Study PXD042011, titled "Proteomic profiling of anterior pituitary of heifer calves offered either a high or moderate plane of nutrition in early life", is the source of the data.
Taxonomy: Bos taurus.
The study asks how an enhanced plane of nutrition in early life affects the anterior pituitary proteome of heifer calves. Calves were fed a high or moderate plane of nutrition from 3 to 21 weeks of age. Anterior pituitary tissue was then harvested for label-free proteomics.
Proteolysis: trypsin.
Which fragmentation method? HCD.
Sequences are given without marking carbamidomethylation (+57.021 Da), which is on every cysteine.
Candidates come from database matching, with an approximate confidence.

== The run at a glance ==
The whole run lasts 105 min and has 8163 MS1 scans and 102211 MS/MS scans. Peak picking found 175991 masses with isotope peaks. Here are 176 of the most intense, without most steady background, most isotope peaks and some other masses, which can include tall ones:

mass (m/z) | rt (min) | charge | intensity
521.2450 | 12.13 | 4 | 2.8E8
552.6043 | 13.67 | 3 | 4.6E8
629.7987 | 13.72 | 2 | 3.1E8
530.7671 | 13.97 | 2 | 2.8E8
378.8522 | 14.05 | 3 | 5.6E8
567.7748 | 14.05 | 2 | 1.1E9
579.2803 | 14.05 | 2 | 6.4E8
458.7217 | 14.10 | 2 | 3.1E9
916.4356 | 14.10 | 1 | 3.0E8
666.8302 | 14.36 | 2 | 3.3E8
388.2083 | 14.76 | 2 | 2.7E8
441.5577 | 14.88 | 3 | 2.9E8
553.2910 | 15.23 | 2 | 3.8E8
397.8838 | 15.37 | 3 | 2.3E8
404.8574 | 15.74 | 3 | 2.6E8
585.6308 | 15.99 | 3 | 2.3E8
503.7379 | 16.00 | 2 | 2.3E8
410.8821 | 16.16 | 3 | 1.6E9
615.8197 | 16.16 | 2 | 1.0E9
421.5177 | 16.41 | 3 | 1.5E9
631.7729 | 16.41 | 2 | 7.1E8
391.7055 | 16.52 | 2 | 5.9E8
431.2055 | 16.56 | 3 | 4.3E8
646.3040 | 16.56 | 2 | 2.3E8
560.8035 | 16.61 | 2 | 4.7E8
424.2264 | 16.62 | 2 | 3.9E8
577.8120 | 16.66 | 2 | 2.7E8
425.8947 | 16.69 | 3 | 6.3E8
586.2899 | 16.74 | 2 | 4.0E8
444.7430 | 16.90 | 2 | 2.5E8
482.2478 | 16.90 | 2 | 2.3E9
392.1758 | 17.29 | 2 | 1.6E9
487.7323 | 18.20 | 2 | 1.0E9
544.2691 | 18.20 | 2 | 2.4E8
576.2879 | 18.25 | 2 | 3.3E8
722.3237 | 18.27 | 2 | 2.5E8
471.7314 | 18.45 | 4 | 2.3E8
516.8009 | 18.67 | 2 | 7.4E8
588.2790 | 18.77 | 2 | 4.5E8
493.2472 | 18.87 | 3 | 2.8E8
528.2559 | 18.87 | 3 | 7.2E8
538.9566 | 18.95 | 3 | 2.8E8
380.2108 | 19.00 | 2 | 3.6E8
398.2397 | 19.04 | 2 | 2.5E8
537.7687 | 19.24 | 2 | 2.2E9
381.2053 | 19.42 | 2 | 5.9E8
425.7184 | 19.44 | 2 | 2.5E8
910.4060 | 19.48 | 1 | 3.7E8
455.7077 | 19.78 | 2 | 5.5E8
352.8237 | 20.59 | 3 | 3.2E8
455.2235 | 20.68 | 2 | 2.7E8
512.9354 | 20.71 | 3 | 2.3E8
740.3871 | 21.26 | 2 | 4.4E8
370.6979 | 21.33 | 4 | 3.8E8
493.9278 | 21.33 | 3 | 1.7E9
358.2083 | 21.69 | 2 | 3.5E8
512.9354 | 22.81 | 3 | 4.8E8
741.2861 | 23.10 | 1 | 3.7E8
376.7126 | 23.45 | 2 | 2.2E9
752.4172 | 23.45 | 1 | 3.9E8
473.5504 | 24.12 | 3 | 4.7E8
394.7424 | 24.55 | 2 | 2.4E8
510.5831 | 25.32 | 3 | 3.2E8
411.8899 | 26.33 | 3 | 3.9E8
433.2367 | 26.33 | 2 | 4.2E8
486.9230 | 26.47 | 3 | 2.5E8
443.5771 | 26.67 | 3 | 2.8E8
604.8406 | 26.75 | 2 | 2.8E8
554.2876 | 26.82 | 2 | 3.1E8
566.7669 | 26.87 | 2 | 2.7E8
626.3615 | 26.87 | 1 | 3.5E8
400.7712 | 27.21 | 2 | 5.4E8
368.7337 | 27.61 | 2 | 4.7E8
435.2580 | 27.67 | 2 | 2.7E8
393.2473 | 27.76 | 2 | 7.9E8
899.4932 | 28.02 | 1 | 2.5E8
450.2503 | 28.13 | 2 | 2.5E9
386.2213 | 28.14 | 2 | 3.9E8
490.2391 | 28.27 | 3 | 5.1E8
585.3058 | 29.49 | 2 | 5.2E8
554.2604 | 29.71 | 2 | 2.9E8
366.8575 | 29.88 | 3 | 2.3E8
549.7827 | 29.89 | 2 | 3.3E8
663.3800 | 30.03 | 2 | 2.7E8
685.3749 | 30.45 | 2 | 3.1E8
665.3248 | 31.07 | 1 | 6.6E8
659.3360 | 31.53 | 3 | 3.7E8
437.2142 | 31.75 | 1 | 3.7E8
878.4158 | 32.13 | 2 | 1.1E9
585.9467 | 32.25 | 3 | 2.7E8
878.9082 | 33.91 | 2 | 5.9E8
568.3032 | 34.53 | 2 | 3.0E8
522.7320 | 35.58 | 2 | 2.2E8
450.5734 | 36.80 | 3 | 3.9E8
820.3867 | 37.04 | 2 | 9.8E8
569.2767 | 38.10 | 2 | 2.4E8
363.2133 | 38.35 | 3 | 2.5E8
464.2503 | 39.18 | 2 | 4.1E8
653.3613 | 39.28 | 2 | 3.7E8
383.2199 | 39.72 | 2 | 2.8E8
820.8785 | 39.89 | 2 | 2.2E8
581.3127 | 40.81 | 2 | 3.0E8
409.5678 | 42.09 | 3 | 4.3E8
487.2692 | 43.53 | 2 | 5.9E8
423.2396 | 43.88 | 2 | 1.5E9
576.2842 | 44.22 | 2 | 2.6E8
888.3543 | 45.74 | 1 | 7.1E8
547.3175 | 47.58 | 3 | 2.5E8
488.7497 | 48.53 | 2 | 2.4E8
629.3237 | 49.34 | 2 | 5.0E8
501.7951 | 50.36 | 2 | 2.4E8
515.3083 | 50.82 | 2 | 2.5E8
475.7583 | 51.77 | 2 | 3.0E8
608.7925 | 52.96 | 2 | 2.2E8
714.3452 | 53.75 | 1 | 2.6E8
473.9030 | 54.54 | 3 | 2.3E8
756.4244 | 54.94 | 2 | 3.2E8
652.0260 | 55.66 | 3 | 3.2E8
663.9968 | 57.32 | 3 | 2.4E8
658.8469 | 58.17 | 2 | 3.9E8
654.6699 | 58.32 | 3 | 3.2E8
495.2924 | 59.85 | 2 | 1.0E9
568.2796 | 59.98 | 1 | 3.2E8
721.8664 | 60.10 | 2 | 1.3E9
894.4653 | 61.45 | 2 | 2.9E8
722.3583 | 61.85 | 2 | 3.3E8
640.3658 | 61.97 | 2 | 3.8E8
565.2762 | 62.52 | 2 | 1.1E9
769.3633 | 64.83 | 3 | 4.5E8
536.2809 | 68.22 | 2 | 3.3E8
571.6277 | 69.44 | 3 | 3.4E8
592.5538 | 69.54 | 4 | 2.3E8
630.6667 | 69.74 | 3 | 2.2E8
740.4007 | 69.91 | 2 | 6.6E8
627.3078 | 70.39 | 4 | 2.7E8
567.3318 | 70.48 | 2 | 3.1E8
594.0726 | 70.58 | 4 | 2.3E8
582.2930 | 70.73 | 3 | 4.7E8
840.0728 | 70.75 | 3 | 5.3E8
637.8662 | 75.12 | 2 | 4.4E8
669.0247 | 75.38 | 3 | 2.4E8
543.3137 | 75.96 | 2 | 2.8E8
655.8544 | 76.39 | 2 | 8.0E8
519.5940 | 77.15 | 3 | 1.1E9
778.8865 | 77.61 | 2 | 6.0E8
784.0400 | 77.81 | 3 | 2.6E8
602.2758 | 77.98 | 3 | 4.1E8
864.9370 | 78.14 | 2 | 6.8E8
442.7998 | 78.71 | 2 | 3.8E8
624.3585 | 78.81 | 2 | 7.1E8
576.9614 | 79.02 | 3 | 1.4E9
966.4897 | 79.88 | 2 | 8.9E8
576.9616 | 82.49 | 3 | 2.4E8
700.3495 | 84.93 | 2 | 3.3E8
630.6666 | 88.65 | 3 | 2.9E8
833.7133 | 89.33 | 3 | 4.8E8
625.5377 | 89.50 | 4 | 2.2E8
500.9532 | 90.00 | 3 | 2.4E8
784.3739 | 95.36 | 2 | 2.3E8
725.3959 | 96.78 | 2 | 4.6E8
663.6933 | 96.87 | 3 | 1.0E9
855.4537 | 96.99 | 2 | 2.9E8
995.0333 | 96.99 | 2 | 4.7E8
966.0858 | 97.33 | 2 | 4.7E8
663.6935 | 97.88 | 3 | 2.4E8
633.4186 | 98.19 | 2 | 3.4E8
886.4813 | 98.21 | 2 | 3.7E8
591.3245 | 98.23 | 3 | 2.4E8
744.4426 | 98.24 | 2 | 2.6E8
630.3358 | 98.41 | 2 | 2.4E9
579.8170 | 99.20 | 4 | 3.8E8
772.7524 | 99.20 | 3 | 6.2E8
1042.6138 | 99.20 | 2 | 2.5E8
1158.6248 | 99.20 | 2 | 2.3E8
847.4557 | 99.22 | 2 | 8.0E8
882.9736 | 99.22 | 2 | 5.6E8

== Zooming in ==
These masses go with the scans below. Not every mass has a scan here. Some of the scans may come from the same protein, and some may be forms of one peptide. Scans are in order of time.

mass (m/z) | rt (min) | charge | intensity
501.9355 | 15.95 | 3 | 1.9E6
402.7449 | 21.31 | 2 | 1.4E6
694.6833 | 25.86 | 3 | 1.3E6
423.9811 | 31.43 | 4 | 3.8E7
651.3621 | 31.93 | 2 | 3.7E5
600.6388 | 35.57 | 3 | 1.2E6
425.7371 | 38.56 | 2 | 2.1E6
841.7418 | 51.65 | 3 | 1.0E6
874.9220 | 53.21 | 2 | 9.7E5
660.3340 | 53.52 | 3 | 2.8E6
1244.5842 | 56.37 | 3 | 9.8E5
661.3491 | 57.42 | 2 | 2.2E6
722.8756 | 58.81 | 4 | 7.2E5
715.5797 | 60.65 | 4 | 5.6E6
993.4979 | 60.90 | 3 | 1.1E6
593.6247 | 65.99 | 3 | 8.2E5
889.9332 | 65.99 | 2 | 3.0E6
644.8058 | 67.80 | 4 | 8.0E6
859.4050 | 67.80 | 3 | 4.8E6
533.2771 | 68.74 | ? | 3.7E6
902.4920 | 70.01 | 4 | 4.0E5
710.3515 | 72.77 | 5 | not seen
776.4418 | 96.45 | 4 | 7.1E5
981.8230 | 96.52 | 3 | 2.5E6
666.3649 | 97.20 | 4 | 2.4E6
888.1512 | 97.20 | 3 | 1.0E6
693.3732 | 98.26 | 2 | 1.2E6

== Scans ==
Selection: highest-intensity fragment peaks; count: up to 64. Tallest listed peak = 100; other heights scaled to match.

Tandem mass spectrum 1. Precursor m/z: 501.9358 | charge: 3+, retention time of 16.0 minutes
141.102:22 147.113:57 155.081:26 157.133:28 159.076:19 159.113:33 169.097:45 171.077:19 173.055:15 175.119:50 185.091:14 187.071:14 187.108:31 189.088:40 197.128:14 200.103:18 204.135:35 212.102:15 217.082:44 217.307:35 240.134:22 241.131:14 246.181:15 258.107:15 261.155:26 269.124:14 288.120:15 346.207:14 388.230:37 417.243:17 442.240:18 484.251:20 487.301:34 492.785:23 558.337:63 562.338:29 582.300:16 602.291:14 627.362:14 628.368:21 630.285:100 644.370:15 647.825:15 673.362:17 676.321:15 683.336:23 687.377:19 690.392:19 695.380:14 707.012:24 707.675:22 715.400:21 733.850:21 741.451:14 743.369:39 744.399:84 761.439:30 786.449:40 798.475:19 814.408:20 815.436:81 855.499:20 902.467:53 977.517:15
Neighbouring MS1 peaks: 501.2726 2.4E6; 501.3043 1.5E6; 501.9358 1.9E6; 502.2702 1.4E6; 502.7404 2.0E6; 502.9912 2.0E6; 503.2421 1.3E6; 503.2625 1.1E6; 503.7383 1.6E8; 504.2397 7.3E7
Annotated peaks: y1 +K (147.113), y4 +TWK (562.338), y5 +Q (690.392), y6 +A (761.439), b5 (630.285), b6 +L (743.369), b7 +A (814.408), y5-NH3 (673.362), y6-NH3 (744.399), b2-NH3 (241.131), a5 (602.291)
Rank 1: TRNEELAQTWKK (very likely, 90%)
From: NPL4 homolog, ubiquitin recognition factor (NPLOC4, F1N7U2)
Probably mixed in: VSAGEAVVNR (2+), giving y1 (175.119), b2 (187.108), y3 (388.230), y4 (487.301), y5 (558.337), y6 (687.377), y8 (815.436), y9 (902.467)

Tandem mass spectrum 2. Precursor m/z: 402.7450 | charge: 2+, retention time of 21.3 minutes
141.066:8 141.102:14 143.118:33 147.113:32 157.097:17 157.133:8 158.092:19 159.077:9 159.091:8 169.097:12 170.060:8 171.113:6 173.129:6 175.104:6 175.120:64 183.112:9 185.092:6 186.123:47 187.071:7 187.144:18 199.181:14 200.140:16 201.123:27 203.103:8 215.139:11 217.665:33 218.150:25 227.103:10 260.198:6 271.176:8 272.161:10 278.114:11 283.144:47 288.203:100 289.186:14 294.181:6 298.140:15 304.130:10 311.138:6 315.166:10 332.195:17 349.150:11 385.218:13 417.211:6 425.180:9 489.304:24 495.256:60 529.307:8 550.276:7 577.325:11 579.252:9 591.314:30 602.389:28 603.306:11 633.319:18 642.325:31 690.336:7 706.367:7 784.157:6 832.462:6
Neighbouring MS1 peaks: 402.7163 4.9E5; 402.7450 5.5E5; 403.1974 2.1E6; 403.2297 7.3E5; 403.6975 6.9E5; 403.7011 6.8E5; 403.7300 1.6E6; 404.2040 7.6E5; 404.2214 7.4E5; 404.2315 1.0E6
Annotated peaks: y1 +K (147.113), y2 +A (218.150), y3 +A (289.186), y5 +SI (489.304), y6 +I (602.389), b2 +TT (203.103), y2-H2O (200.140), y2-NH3 (201.123), y3-H2O (271.176), y3-NH3 (272.161), b2-H2O (185.092)
Rank 1: TTISIAAK (very likely, 95%)
From: Pituitary-specific positive transcription factor 1 (POU1F1, P10036)

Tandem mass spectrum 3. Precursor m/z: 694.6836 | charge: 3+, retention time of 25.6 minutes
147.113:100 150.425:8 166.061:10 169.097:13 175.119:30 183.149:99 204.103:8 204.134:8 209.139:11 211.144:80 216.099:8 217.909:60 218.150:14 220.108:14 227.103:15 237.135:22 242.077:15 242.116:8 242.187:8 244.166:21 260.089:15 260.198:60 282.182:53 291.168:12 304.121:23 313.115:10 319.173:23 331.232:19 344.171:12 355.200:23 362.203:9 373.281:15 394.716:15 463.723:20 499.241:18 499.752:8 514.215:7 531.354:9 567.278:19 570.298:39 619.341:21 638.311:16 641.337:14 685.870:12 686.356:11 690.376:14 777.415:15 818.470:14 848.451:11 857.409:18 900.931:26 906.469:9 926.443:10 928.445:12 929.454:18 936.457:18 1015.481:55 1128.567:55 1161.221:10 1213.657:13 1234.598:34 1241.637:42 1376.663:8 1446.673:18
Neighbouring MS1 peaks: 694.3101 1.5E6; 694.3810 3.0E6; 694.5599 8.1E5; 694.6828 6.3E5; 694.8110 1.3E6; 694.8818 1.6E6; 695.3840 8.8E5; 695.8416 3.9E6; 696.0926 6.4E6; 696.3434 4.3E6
Annotated peaks: y1 +K (147.113), y2 +G (204.134), y3 +S (291.168), y4 +A (362.203), y7 +GSI (619.341), y8 +A (690.376), y9 +S (777.415), y14 (1234.598), y16 +PD (1446.673), y19++ +PEK (900.931), y20++ +A (936.457), b2 +PL (211.144), b3 +A (282.182), b8 (848.451), a2 (183.149), internal-SAG (216.099), internal-PEK (355.200), internal-PEKPD (567.278)
Rank 1: PLAPEKPDPGSSESAGSIASGK (near certain, 99%)
From: G protein regulated inducer of neurite outgrowth 1 (GPRIN1, F1N748)

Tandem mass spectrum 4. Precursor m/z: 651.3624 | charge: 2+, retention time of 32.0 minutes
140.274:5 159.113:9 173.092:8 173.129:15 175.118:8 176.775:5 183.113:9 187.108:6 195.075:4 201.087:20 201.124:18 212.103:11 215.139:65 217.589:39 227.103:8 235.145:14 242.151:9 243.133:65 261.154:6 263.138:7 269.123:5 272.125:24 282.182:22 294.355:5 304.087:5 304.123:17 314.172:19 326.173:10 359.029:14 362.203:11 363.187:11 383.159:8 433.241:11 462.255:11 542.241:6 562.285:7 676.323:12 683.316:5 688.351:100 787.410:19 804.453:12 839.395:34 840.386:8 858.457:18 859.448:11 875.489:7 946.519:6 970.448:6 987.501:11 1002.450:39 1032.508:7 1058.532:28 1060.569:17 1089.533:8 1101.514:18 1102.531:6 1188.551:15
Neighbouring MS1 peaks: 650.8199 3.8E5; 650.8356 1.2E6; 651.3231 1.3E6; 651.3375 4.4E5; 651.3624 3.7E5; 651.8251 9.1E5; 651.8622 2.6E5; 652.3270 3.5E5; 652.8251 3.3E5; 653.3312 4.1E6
Annotated peaks: y1 +R (175.118), y8 (804.453), y9 +A (875.489), y10 +A (946.519), y11 +N (1060.569), b2 +LQ (242.151), y9-NH3 (858.457)
Rank 1: LQNAASATTLVGR (very likely, 90%)
From: GATA zinc finger domain containing 2A (GATAD2A, A0A3S5ZPD8)
Probably mixed in: LEAEAVPEVSEK (2+), giving b2 (243.133), b3 (314.172), y3 (363.187), y4 (462.255), y6 (688.351), y7 (787.410), y9 (987.501), y10 (1058.532)

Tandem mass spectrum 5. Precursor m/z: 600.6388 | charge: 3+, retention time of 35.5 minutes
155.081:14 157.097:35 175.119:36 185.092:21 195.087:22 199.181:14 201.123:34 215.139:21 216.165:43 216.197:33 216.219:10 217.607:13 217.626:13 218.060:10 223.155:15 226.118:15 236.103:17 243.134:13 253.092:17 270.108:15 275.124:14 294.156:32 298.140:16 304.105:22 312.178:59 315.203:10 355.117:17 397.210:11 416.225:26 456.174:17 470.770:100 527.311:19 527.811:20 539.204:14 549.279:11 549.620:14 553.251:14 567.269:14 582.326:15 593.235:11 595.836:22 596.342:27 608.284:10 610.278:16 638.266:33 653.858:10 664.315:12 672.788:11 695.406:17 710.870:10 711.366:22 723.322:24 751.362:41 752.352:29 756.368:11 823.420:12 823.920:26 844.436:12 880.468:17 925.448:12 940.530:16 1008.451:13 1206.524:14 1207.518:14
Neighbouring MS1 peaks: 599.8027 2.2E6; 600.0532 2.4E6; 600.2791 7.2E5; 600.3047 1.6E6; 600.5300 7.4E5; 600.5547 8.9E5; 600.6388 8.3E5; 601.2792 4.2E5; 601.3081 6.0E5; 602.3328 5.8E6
Annotated peaks: y6 (608.284), y7 +D (723.322), y10 +GDI (1008.451), y11++ +P (553.251), b6 (582.326), b7 +L (695.406)
Rank 1: GKPEAVLPGDIDSESTGK (very likely, 90%)
From: G protein regulated inducer of neurite outgrowth 1 (GPRIN1, F1N748)

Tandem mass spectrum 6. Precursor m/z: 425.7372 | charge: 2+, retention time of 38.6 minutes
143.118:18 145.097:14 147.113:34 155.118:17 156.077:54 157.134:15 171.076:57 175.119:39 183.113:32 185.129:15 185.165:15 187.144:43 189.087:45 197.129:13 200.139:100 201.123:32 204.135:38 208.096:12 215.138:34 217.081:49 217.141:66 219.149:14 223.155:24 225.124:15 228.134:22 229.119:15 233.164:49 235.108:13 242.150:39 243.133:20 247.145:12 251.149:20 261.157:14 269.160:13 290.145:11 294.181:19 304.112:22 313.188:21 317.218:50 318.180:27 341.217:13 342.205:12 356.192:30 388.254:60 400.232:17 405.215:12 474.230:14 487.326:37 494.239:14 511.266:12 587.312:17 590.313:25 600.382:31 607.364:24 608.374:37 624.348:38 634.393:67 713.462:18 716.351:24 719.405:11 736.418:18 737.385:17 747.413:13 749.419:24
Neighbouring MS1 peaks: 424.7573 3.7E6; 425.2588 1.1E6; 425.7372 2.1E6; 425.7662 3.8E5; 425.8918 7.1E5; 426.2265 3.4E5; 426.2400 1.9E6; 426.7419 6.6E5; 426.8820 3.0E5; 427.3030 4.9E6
Annotated peaks: y1 +K (147.113), y2 +G (204.135), y3 +L (317.218), y4 +A (388.254), y5 +V (487.326), y6 +F (634.393), y7 +D (749.419), b2 +TD (217.081), a2 (189.087), internal-ALG (242.150), internal-FVA (318.180), internal-VALG (341.217)
Rank 1: TDFVALGK (near certain, 99%)
From: G protein regulated inducer of neurite outgrowth 1 (GPRIN1, F1N748)

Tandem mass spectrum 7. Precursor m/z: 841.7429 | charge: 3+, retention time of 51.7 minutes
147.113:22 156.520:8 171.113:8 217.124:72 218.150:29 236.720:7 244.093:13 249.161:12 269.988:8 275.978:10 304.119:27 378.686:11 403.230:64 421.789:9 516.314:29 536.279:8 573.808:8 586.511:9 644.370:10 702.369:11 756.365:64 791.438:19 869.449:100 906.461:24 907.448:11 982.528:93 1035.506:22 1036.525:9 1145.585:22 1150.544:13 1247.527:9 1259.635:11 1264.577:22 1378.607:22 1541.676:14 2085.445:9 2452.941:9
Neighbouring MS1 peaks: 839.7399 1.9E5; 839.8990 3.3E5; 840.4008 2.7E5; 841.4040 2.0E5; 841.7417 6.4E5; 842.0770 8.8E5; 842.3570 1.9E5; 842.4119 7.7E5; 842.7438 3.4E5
Annotated peaks: y1 +K (147.113), y2 +A (218.150), y4 +GQ (403.230), y5 +I (516.314), y6 +Q (644.370), y7 +F (791.438), y8 +D (906.461), y9 +E (1035.506), y10 +N(deam) (1150.544), y11 +N (1264.577), y12 +N (1378.607), y13 +Y (1541.676), b7 (756.365), b7++ (378.686), b8 +I (869.449), b9 +I (982.528), b10 +Y (1145.585), b11 +N (1259.635), internal-IG (171.113), internal-EN (244.093)
Rank 1: TSRPENAIIYNNN(deam)EDFQIGQAK (very likely, 95%); or TSRPENAIIYNN(deam)NEDFQIGQAK (long shot, 5%)
The fragments leave the site open.
From: a variant or close relative of Transketolase (TKT, Q6B855)

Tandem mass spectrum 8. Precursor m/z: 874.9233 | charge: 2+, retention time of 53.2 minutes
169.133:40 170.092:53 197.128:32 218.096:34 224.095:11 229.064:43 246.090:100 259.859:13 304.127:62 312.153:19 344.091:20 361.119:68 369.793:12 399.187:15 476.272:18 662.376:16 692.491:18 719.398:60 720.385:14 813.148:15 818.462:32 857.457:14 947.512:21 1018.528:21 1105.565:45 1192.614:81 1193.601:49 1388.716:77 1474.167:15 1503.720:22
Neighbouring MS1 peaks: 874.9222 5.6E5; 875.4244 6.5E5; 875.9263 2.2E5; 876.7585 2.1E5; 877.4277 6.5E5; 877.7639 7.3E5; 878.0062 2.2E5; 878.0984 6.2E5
Annotated peaks: y4 (476.272), y6 +SV (662.376), y7 +G (719.398), y8 +V (818.462), y9 +E (947.512), y10 +A (1018.528), y11 +S (1105.565), y12 +S (1192.614), y14 +PV (1388.716), b2 +NM (246.090), b3 +D (361.119), b2-NH3 (229.064), b3-NH3 (344.091), a2 (218.096), internal-PV-CO (169.133), internal-PV (197.128), internal-DPV (312.153), internal-DPVS (399.187)
Rank 1: NMDPVSSAEVGSVSLEK (near certain, 99%)
From: G protein regulated inducer of neurite outgrowth 1 (GPRIN1, F1N748)

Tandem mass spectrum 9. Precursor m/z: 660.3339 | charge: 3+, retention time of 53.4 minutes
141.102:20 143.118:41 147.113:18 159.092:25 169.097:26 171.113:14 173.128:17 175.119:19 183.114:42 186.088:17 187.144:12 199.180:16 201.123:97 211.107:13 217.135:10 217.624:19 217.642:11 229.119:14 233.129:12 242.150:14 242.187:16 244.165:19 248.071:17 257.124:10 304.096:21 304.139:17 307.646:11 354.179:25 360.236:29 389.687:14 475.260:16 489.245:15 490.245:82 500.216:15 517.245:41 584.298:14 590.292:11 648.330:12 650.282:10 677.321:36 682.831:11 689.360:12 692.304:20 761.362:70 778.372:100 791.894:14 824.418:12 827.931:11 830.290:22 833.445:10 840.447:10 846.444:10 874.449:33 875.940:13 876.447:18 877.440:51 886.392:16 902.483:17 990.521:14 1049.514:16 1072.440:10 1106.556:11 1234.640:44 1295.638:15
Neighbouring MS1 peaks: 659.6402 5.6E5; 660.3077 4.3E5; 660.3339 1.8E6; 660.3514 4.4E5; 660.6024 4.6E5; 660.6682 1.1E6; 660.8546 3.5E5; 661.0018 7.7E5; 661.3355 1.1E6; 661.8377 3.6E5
Annotated peaks: y1 +K (147.113), y3 +GR (360.236), y4 +D (475.260), y5 +D (590.292), y6 +S (677.321), y7 +T (778.372), y7++ (389.687), y8 +V (877.440), y9 +I (990.521), y11 +PF (1234.640), y14++ +GQY (791.894), y16++ +PA (875.940), y16+++ (584.298), b2 +EV (229.119), b2-H2O (211.107), a2 (201.123), internal-AGQ (257.124), internal-PAGQ (354.179), y16++ isotope (876.447)
Rank 1: EVPAGQYPFIVTSDDGRK (near certain, 99%)
From: 5'-nucleotidase (NT5E, Q05927)

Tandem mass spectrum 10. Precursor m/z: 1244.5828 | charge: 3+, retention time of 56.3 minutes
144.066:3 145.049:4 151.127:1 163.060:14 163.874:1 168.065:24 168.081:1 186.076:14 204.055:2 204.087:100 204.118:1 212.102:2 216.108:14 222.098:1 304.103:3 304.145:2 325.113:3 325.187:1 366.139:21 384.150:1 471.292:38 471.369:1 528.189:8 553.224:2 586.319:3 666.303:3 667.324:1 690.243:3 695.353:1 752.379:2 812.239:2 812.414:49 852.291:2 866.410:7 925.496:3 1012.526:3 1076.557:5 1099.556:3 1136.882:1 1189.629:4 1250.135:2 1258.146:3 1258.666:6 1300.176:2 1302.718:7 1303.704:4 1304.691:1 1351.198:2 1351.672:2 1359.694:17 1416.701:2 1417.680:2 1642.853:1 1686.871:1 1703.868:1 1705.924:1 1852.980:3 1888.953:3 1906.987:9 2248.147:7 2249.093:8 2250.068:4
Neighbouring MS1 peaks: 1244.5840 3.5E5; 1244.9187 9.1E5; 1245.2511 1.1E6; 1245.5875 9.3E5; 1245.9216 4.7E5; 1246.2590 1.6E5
Annotated peaks: y4 (471.292), y5 +D (586.319), y7 +PE (812.414), y8 +I (925.496), y9 +S (1012.526), y10 +S (1099.556), b7 (695.353), b9 +GN (866.410), b11 +PI (1076.557), b12 +L (1189.629), b13 +L (1302.718), b17-NH3 (1686.871), HexNAc fragment oxonium (144.066), HexNAc-2H2O oxonium (168.065), HexNAc-H2O oxonium (186.076), HexNAc oxonium (204.087), HexHexNAc oxonium (366.139), Hex2HexNAc oxonium (528.189), Y0++ (1258.146), Y1++ (1359.694), internal-NP (212.102), internal-NPI (325.187), internal-PEDPN (553.224)
Rank 1: GNVVTSHGNPILLN(HexNAc2Hex5)SSIPEDPNIK (very likely, 90%)
From: 5'-nucleotidase (NT5E, Q05927)

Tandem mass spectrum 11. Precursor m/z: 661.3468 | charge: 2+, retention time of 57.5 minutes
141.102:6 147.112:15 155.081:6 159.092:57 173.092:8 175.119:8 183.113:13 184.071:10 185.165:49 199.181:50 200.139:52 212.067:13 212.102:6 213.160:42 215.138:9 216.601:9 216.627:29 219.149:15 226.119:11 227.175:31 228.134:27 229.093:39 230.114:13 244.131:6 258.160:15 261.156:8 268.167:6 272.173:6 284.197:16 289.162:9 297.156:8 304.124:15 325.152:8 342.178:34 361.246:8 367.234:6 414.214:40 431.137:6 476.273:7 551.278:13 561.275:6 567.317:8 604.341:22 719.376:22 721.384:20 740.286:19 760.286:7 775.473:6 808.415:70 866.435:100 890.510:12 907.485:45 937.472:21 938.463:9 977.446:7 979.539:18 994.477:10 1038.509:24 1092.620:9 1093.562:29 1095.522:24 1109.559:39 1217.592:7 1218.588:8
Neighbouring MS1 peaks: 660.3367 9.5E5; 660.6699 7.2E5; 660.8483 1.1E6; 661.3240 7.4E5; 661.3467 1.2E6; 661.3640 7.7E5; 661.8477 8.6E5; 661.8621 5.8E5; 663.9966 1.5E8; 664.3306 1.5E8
Annotated peaks: y1 +K (147.112), y2 +N (261.156), y4 +NW (561.275), y8 (994.477), y9 +T (1095.522), b2 +LL (227.175), y2-NH3 (244.131), y8-NH3 (977.446), a2 (199.181), Imm-W (159.092)
Rank 1: LLTQGFTNWNK (likely, 65%); or NLWVSGLSSTTR selected as M+1 (long shot, 20%); or other (long shot, 15%)
Different peptides fit this precursor.
From: SWI/SNF related, matrix associated, actin dependent regulator of chromatin, subfamily a, member 5 (SMARCA5, A0A3Q1M384), if the peptide is right
Probably mixed in: VLATAFDTTLGGR (2+), giving y1 (175.119), b2 (213.160), b3 (284.197), y3 (289.162), y6 (604.341), y8 (866.435), y9 (937.472), y11 (1109.559)

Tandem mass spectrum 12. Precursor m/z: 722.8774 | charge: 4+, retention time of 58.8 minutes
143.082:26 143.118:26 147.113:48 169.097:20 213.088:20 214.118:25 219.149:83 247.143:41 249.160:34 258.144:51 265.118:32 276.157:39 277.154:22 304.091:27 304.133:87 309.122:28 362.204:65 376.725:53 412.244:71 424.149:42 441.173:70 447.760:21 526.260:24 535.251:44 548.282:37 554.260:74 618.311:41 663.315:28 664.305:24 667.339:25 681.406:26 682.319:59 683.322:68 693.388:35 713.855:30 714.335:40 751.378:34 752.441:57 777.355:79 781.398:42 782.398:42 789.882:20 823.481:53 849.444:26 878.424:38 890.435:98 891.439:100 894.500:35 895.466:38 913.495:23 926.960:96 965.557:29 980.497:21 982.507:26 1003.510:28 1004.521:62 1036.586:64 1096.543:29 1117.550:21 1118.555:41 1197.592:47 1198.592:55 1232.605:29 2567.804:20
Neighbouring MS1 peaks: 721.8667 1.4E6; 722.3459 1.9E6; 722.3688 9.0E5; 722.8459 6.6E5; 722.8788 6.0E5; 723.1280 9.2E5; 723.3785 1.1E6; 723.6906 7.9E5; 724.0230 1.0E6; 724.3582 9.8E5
Annotated peaks: y1 +K (147.113), y2 +E (276.157), y5 +SWD (664.305), y15++ (878.424), y16++ +P (926.960), y16+++ (618.311), b7 (681.406), b8 +A (752.441), b8++ (376.725), b9 +A (823.481), b9++ (412.244), b10++ +A (447.760), b11 +A (965.557), b12 +A (1036.586), y2-H2O (258.144), internal-AAA (214.118)
Rank 1: VRPGSALAAAAAPPEAVEPVRDVSWDEK (very likely, 90%)
From: G protein regulated inducer of neurite outgrowth 1 (GPRIN1, F1N748)

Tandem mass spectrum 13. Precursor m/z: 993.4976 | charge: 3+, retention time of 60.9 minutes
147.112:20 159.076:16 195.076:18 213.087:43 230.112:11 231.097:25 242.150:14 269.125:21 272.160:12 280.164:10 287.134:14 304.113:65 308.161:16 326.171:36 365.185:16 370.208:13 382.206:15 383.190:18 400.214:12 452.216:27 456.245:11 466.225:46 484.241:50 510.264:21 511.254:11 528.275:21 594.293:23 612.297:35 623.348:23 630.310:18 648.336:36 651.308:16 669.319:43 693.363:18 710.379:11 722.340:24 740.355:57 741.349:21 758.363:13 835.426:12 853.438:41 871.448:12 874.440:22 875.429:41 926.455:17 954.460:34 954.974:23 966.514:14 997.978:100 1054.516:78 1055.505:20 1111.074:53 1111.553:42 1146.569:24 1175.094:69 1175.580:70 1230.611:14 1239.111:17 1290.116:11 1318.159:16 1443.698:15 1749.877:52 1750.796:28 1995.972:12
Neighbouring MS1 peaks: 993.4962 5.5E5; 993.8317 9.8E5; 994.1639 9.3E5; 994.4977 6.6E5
Annotated peaks: y1 +K (147.112), y3 +SM (365.185), y4 +S (452.216), y6 +PV (648.336), y8 +PE (874.440), y16 (1749.877), y16++ (875.429), y18++ +GT (954.460), y19++ +S (997.978), y20++ +I (1054.516), y21++ +L (1111.074), y22++ +A (1146.569), y23++ +G (1175.094), y24++ +Q (1239.111), y26++ +GT (1318.159), b2 +ET (231.097), b6 (630.310), b8 +GA (758.363), b9 +L (871.448), y24-NH3++ (1230.611), b2-H2O (213.087), b3-H2O (326.171), b4-H2O (383.190), b5-H2O (484.241), b6-H2O (612.297), b7-H2O (669.319), b8-H2O (740.355), b8-NH3 (741.349), b9-H2O (853.438), b10-H2O (966.514), b12-NH3 (1111.553), internal-GT (159.076), internal-TQ (230.112), internal-GAL (242.150), internal-GTQ-H2O (269.125), internal-TLG (272.160), internal-GTQ (287.134), internal-QGAL (370.208)
Rank 1: ETLGTQGALISGTPETTFSGRPEPVSSMK (near certain, 99%)
From: G protein regulated inducer of neurite outgrowth 1 (GPRIN1, F1N748)

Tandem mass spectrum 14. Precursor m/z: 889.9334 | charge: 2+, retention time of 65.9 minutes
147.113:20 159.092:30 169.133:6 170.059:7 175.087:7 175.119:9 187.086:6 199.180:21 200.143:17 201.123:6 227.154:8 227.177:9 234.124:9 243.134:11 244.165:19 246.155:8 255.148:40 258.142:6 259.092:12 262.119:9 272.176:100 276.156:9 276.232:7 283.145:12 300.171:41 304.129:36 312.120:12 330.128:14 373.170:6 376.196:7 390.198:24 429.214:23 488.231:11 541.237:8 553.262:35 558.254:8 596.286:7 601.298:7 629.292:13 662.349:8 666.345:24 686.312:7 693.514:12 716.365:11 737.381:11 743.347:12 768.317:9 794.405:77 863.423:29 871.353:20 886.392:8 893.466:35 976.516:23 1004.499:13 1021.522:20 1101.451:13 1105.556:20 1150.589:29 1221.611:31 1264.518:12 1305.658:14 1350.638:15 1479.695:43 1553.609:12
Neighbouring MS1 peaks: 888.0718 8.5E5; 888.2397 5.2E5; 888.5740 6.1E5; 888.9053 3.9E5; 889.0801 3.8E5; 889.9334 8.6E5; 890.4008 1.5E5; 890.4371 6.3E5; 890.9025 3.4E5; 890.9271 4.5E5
Annotated peaks: y1 +K (147.113), y2 +E (276.156), y3 +N (390.198), y4 +Y (553.262), y5 +L (666.345), y6 +A (737.381), y7 +G (794.405), y8 +V (893.466), y9 +Q (1021.522), y11 +AE (1221.611), y12 +E (1350.638), y13 +E (1479.695), b2 +WL (300.171), b3 +E (429.214), b4 +E (558.254), b5 +A (629.292), b7 +EQ (886.392), y2-H2O (258.142), y3-NH3 (373.170), y9-NH3 (1004.499), a2 (272.176), a5 (601.298), internal-LE (243.134), internal-EE (259.092), internal-EEA-H2O (312.120), internal-EEA (330.128), Imm-W (159.092)
Rank 1: WLEEAEQVGALYNEK (near certain, 99%)
From: Pituitary-specific positive transcription factor 1 (POU1F1, P10036)

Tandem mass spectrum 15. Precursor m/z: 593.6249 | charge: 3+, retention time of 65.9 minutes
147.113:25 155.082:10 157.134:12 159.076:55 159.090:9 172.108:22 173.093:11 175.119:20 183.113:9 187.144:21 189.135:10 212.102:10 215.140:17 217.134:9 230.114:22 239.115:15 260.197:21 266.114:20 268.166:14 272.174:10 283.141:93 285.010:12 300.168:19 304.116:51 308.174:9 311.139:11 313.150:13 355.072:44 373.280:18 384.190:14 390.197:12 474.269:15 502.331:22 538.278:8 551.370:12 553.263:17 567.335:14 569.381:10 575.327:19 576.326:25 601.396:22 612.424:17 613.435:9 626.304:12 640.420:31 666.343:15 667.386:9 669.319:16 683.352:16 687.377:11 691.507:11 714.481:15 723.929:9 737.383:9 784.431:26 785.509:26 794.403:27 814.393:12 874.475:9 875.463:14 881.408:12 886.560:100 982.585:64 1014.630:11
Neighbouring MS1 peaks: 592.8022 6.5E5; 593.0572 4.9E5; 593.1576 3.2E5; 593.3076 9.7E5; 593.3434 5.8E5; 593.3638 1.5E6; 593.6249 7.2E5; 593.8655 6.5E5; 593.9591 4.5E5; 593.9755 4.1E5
The same neutral mass as scan 14, at another charge and at about the same time. The peaks in common include that scan's b2, y1, y3, y4, y5, y6 and y7.
Annotated peaks: y1 +K (147.113), y3 +NE (390.197), y4 +Y (553.263), y5 +L (666.343), y6 +A (737.383), y7 +G (794.403), b2 +WL (300.168), y8-H2O (875.463), a2 (272.174), Imm-W (159.090)
Rank 1: WLEEAEQVGALYNEK (very likely, 90%)
From: Pituitary-specific positive transcription factor 1 (POU1F1, P10036)

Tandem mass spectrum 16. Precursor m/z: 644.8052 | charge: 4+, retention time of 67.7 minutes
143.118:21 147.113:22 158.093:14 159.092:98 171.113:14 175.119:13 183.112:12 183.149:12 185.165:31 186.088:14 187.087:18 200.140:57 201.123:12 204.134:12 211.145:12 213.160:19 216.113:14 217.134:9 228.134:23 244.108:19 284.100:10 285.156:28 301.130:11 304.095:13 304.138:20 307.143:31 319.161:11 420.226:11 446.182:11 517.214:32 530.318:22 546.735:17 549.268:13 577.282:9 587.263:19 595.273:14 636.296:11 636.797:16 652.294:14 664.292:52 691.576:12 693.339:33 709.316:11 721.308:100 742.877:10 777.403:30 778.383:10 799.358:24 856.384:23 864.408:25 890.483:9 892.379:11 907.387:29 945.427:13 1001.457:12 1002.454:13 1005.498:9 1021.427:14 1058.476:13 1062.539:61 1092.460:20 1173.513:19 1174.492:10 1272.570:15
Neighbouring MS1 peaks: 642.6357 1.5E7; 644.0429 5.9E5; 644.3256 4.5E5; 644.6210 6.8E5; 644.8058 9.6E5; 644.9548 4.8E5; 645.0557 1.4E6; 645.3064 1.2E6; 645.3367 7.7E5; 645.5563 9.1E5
Annotated peaks: y1 +K (147.113), y2 +C (307.143), y3 +L (420.226), y4 +E (549.268), y7 +SVE (864.408), y8 +H (1001.457), y9 +G (1058.476), y10 +D (1173.513), y10++ (587.263), y11 +V (1272.570), y11++ (636.797), y12++ +I (693.339), y13++ +V (742.877), y14++ +A (778.383), b3 +RCE (446.182), b4 +A (517.214), b5 +F (664.292), b6 +G (721.308), b7 +W (907.387), b8 +N (1021.427), b9 +A (1092.460), b9++ (546.735), b10-NH3 (1174.492), internal-AV-CO (143.118), internal-NA-CO (158.093), internal-AV (171.113), internal-VI-CO (185.165), internal-NA (186.088), internal-VI (213.160), internal-GW-CO (216.113), internal-GW (244.108), internal-NAV (285.156), internal-WN (301.130), Imm-W (159.092), y8 isotope (1002.454)
Rank 1: RCEAFGWNAVIVDGHSVEELCK (near certain, 99%)
From: Transketolase (TKT, Q6B855)

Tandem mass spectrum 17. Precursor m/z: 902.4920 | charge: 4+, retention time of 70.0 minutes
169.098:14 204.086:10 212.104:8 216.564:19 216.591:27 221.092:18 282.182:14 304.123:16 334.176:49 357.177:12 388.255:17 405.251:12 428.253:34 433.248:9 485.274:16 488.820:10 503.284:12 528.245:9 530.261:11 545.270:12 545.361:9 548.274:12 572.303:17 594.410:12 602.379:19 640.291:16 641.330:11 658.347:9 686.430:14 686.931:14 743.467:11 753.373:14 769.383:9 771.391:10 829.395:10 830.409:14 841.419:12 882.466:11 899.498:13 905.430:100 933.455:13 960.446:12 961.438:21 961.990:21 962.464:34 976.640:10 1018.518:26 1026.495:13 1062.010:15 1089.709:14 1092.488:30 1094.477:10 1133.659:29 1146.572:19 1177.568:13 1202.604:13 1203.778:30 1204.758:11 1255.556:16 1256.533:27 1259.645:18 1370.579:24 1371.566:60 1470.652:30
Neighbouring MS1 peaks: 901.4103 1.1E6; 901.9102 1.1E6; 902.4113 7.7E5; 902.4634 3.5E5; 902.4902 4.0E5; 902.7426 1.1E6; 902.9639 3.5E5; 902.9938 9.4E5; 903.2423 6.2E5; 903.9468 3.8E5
Annotated peaks: y3 +LQK (388.255), y4 +D (503.284), y16++ (841.419), y18++ +PS (933.455), y19++ +G (961.990), y20++ +E (1026.495), y21++ +A (1062.010), y24++ +PAI (1202.604), y25++ +N (1259.645), b5 (594.410), b9 (976.640), b9++ (488.820), b10 +I (1089.709), b10++ (545.361), b11 +N (1203.778), b11++ (602.379), b13++ +PA (686.430), y4-H2O (485.274), internal-LPA (282.182), internal-DLQ (357.177), b13++ isotope (686.931)
Rank 1: RKPVLPALTINPAIAEGPSPTSEGASEAHLVDLQK (very likely, 90%)
From: Dual specificity mitogen-activated protein kinase kinase 2 (MAP2K2, Q17QH2)
Probably mixed in: LGPNYLQIPVNCPYR (2+), giving b5 (545.270), b8 (899.498), y7 (905.430), y8 (1018.518), y9 (1146.572)

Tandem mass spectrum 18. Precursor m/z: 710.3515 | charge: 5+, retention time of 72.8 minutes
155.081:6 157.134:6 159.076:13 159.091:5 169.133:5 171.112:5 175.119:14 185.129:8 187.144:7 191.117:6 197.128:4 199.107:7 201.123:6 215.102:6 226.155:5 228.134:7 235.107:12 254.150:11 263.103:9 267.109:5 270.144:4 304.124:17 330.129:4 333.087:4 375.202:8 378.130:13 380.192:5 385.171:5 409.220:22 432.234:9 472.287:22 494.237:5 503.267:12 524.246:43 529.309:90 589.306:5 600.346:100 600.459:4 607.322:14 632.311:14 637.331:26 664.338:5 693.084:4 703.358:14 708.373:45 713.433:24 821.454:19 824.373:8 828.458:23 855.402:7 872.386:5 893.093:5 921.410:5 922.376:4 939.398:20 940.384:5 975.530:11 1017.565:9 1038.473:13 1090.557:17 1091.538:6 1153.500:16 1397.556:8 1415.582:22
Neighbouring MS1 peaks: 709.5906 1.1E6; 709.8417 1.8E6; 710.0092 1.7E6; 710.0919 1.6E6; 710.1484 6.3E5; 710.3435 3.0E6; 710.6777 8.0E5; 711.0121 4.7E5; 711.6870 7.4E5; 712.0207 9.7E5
Annotated peaks: no assignments
Rank 1: no peptide assigned
A peptide near this m/z would explain some peaks: EHINLGCDVDFDIAGPSIR (3+), giving y1 (175.119), b2 (267.109), b3 (380.192), y4 (472.287), b4 (494.237), y5 (529.309), y6 (600.346), b5 (607.322), b6 (664.338), y7 (713.433), b7 (824.373), y8 (828.458), b8 (939.398), y9 (975.530), b9 (1038.473), y10 (1090.557), b10 (1153.500), b12 (1415.582)

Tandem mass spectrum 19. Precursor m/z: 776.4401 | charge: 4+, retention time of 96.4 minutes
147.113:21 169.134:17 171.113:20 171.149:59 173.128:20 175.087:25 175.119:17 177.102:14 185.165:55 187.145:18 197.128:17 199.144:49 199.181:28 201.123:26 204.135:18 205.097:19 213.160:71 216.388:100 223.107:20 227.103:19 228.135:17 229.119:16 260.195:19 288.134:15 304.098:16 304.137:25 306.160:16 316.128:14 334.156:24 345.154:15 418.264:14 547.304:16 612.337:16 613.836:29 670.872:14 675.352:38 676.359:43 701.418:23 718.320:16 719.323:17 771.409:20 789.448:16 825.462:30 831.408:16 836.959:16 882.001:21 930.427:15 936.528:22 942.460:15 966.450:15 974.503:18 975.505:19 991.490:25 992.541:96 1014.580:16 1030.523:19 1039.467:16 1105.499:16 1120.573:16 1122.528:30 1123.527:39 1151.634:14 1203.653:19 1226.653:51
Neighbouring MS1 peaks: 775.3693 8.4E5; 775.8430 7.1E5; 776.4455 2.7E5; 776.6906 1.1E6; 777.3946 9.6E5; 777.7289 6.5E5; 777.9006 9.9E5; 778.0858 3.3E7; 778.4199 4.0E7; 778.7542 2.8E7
Annotated peaks: y1 +K (147.113), y2 +L (260.195), y3++ +L (187.145), y7 (701.418), y10 +EAL (1014.580), y11 +H (1151.634), y17++ (825.462), y18++ +I (882.001), b2 +VV (199.144), b12++ (670.872), b11-H2O++ (612.337), a2 (171.149)
Rank 1: VVLKN(deam)KDDQVTVIGAGVTLHEALAAADLLK (likely, 70%); or VVLKNKDDQ(deam)VTVIGAGVTLHEALAAADLLK (long shot, 20%)
From: Transketolase (TKT, Q6B855)

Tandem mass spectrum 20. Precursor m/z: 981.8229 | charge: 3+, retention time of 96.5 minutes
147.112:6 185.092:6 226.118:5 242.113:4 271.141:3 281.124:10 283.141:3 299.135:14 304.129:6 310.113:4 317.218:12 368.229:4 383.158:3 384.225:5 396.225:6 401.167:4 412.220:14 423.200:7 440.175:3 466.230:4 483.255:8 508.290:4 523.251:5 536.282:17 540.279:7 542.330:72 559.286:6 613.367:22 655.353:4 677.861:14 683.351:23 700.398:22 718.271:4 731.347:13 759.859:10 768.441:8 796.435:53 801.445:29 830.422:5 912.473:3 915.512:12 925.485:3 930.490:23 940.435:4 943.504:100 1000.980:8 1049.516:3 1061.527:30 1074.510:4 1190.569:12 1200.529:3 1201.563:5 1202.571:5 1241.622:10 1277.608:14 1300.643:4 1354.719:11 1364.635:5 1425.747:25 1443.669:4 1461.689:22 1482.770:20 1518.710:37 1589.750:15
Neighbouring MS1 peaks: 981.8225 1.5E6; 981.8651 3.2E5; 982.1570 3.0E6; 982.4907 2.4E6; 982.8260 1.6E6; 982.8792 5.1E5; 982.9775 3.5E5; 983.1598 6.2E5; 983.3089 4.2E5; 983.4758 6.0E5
Annotated peaks: y1 +K (147.112), y3 +GL (317.218), y5 +PQ (542.330), y6 +A (613.367), y7 +S (700.398), y8 +T (801.445), y9 +E (930.490), y10 +M (1061.527), y11 +E (1190.569), y12 +S (1277.608), y13 +S (1364.635), y14 +P (1461.689), y14++ (731.347), y15 +G (1518.710), y15++ (759.859), y16 +A (1589.750), y20++ (1000.980), y21++ +F (1074.510), b3 +HGD (310.113), b4 +L (423.200), b5 +L (536.282), b6 +F (683.351), b7 +L (796.435), b8 +F (943.504), b11 +PSN (1241.622), b12 +L (1354.719), b12++ (677.861), b13 +A (1425.747), b14 +G (1482.770), b23++ (1201.563), y9-H2O (912.473), y14-H2O (1443.669), b8-H2O (925.485), a5 (508.290), a6 (655.353), a7 (768.441), a8 (915.512), internal-PS (185.092), internal-PQ (226.118), internal-GPS (242.113), internal-PSN-H2O (281.124), internal-PQG (283.141), internal-PSN (299.135), internal-PQGL (396.225), internal-PSSE (401.167), internal-PSNL (412.220), internal-PSNLA (483.255), internal-PSNLAG (540.279)
Rank 1: HGDLLFLFPSNLAGPSSEMETSAPQGLK (near certain, 99%)
From: NPL4 homolog, ubiquitin recognition factor (NPLOC4, F1N7U2)

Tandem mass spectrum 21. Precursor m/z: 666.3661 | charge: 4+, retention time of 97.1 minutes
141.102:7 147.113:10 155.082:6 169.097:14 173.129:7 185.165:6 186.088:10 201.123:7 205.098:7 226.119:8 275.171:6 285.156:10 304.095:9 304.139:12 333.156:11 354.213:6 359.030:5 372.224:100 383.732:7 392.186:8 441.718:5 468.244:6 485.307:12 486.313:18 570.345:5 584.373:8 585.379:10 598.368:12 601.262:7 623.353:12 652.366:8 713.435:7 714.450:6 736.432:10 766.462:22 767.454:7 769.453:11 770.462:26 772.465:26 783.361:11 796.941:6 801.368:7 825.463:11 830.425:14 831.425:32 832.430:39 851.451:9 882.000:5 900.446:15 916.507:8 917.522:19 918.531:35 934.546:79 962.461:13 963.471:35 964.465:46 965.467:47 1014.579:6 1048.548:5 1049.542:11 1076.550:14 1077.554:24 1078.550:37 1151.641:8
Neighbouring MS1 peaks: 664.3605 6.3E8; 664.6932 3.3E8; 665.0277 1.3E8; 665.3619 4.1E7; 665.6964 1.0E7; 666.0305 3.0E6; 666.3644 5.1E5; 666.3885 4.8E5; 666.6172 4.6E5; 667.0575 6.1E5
Annotated peaks: y1 +K (147.113), y10 (1014.579), y11 +H (1151.641), y16++ (796.941), y17++ +G (825.463), y18++ +I (882.000), b5 (601.262), b7 +VT (801.368), b8 +V (900.446), b2-NH3 (226.119), b7-H2O (783.361), b7-H2O++ (392.186), b8-H2O++ (441.718)
Rank 1: NKDDQVTVIGAGVTLHEALAAADLLK (very likely, 90%)
From: Transketolase (TKT, Q6B855)

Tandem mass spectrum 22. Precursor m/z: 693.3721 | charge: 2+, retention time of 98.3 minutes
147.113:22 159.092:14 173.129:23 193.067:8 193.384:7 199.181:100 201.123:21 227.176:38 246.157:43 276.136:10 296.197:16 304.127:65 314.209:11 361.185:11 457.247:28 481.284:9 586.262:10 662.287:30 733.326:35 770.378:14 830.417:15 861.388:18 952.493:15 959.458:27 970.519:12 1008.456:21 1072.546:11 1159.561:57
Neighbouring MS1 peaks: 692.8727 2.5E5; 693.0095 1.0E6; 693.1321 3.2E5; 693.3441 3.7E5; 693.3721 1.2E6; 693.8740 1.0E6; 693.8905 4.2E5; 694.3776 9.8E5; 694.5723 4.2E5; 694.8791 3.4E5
Annotated peaks: y1 +K (147.113), y3 +FY (457.247), y6 +EML (830.417), y7 +E (959.458), y8 +I (1072.546), b2 +LL (227.176), b3 +S (314.209), b3-H2O (296.197), a2 (199.181), internal-LS-CO (173.129), internal-LS (201.123)
Rank 1: LLSIEEMLFYK (near certain, 99%)
From: Fucose-1-phosphate guanylyltransferase (FPGT, E1B9U5)

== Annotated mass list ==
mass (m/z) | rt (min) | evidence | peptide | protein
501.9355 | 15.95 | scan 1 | TRNEELAQTWKK | NPLOC4
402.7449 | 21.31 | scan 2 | TTISIAAK | POU1F1
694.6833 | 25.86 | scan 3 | PLAPEKPDPGSSESAGSIASGK | GPRIN1
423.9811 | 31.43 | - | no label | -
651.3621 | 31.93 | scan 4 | LQNAASATTLVGR | GATAD2A
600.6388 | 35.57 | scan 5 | GKPEAVLPGDIDSESTGK | GPRIN1
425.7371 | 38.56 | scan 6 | TDFVALGK | GPRIN1
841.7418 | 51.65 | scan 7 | TSRPENAIIYNNN(deam)EDFQIGQAK (site uncertain) | a variant or close relative of TKT
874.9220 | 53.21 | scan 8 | NMDPVSSAEVGSVSLEK | GPRIN1
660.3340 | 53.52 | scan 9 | EVPAGQYPFIVTSDDGRK | NT5E
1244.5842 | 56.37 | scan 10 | GNVVTSHGNPILLN(HexNAc2Hex5)SSIPEDPNIK | NT5E
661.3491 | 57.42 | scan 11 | LLTQGFTNWNK (uncertain) | SMARCA5, if the peptide is right
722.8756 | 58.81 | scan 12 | VRPGSALAAAAAPPEAVEPVRDVSWDEK | GPRIN1
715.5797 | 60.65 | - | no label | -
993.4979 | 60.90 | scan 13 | ETLGTQGALISGTPETTFSGRPEPVSSMK | GPRIN1
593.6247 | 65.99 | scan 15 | WLEEAEQVGALYNEK | POU1F1
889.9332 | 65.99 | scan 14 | WLEEAEQVGALYNEK | POU1F1
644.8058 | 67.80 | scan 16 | RCEAFGWNAVIVDGHSVEELCK | TKT
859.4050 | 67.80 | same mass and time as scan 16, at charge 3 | RCEAFGWNAVIVDGHSVEELCK | TKT
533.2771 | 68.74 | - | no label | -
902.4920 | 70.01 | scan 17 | RKPVLPALTINPAIAEGPSPTSEGASEAHLVDLQK | MAP2K2
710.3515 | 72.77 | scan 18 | no label | -
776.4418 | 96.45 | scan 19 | VVLKN(deam)KDDQVTVIGAGVTLHEALAAADLLK (uncertain) | TKT
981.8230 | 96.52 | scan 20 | HGDLLFLFPSNLAGPSSEMETSAPQGLK | NPLOC4
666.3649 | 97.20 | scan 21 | NKDDQVTVIGAGVTLHEALAAADLLK | TKT
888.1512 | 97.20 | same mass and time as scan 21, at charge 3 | NKDDQVTVIGAGVTLHEALAAADLLK | TKT
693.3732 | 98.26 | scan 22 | LLSIEEMLFYK | FPGT

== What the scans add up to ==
- Scans 1 and 20: 2 peptides of NPL4 homolog, ubiquitin recognition factor (NPLOC4, F1N7U2). These scans cover residues 114-141 and 577-588 of its 651 residues.
- Scans 2, 14 and 15: 2 peptides of Pituitary-specific positive transcription factor 1 (POU1F1, P10036). These scans cover residues 193-207 and 219-226 of its 291 residues.
- Scans 3, 5, 6, 8, 12 and 13: 6 peptides of G protein regulated inducer of neurite outgrowth 1 (GPRIN1, F1N748). These scans cover residues 108-136, 273-280, 381-397, 524-541, 623-644 and 845-872 of its 963 residues.
- Scans 7, 16, 19 and 21: 4 peptides of Transketolase (TKT, Q6B855) or of its close relatives.
- Scans 9 and 10: 2 peptides of 5'-nucleotidase (NT5E, Q05927). These scans cover residues 257-274 and 298-321 of its 574 residues.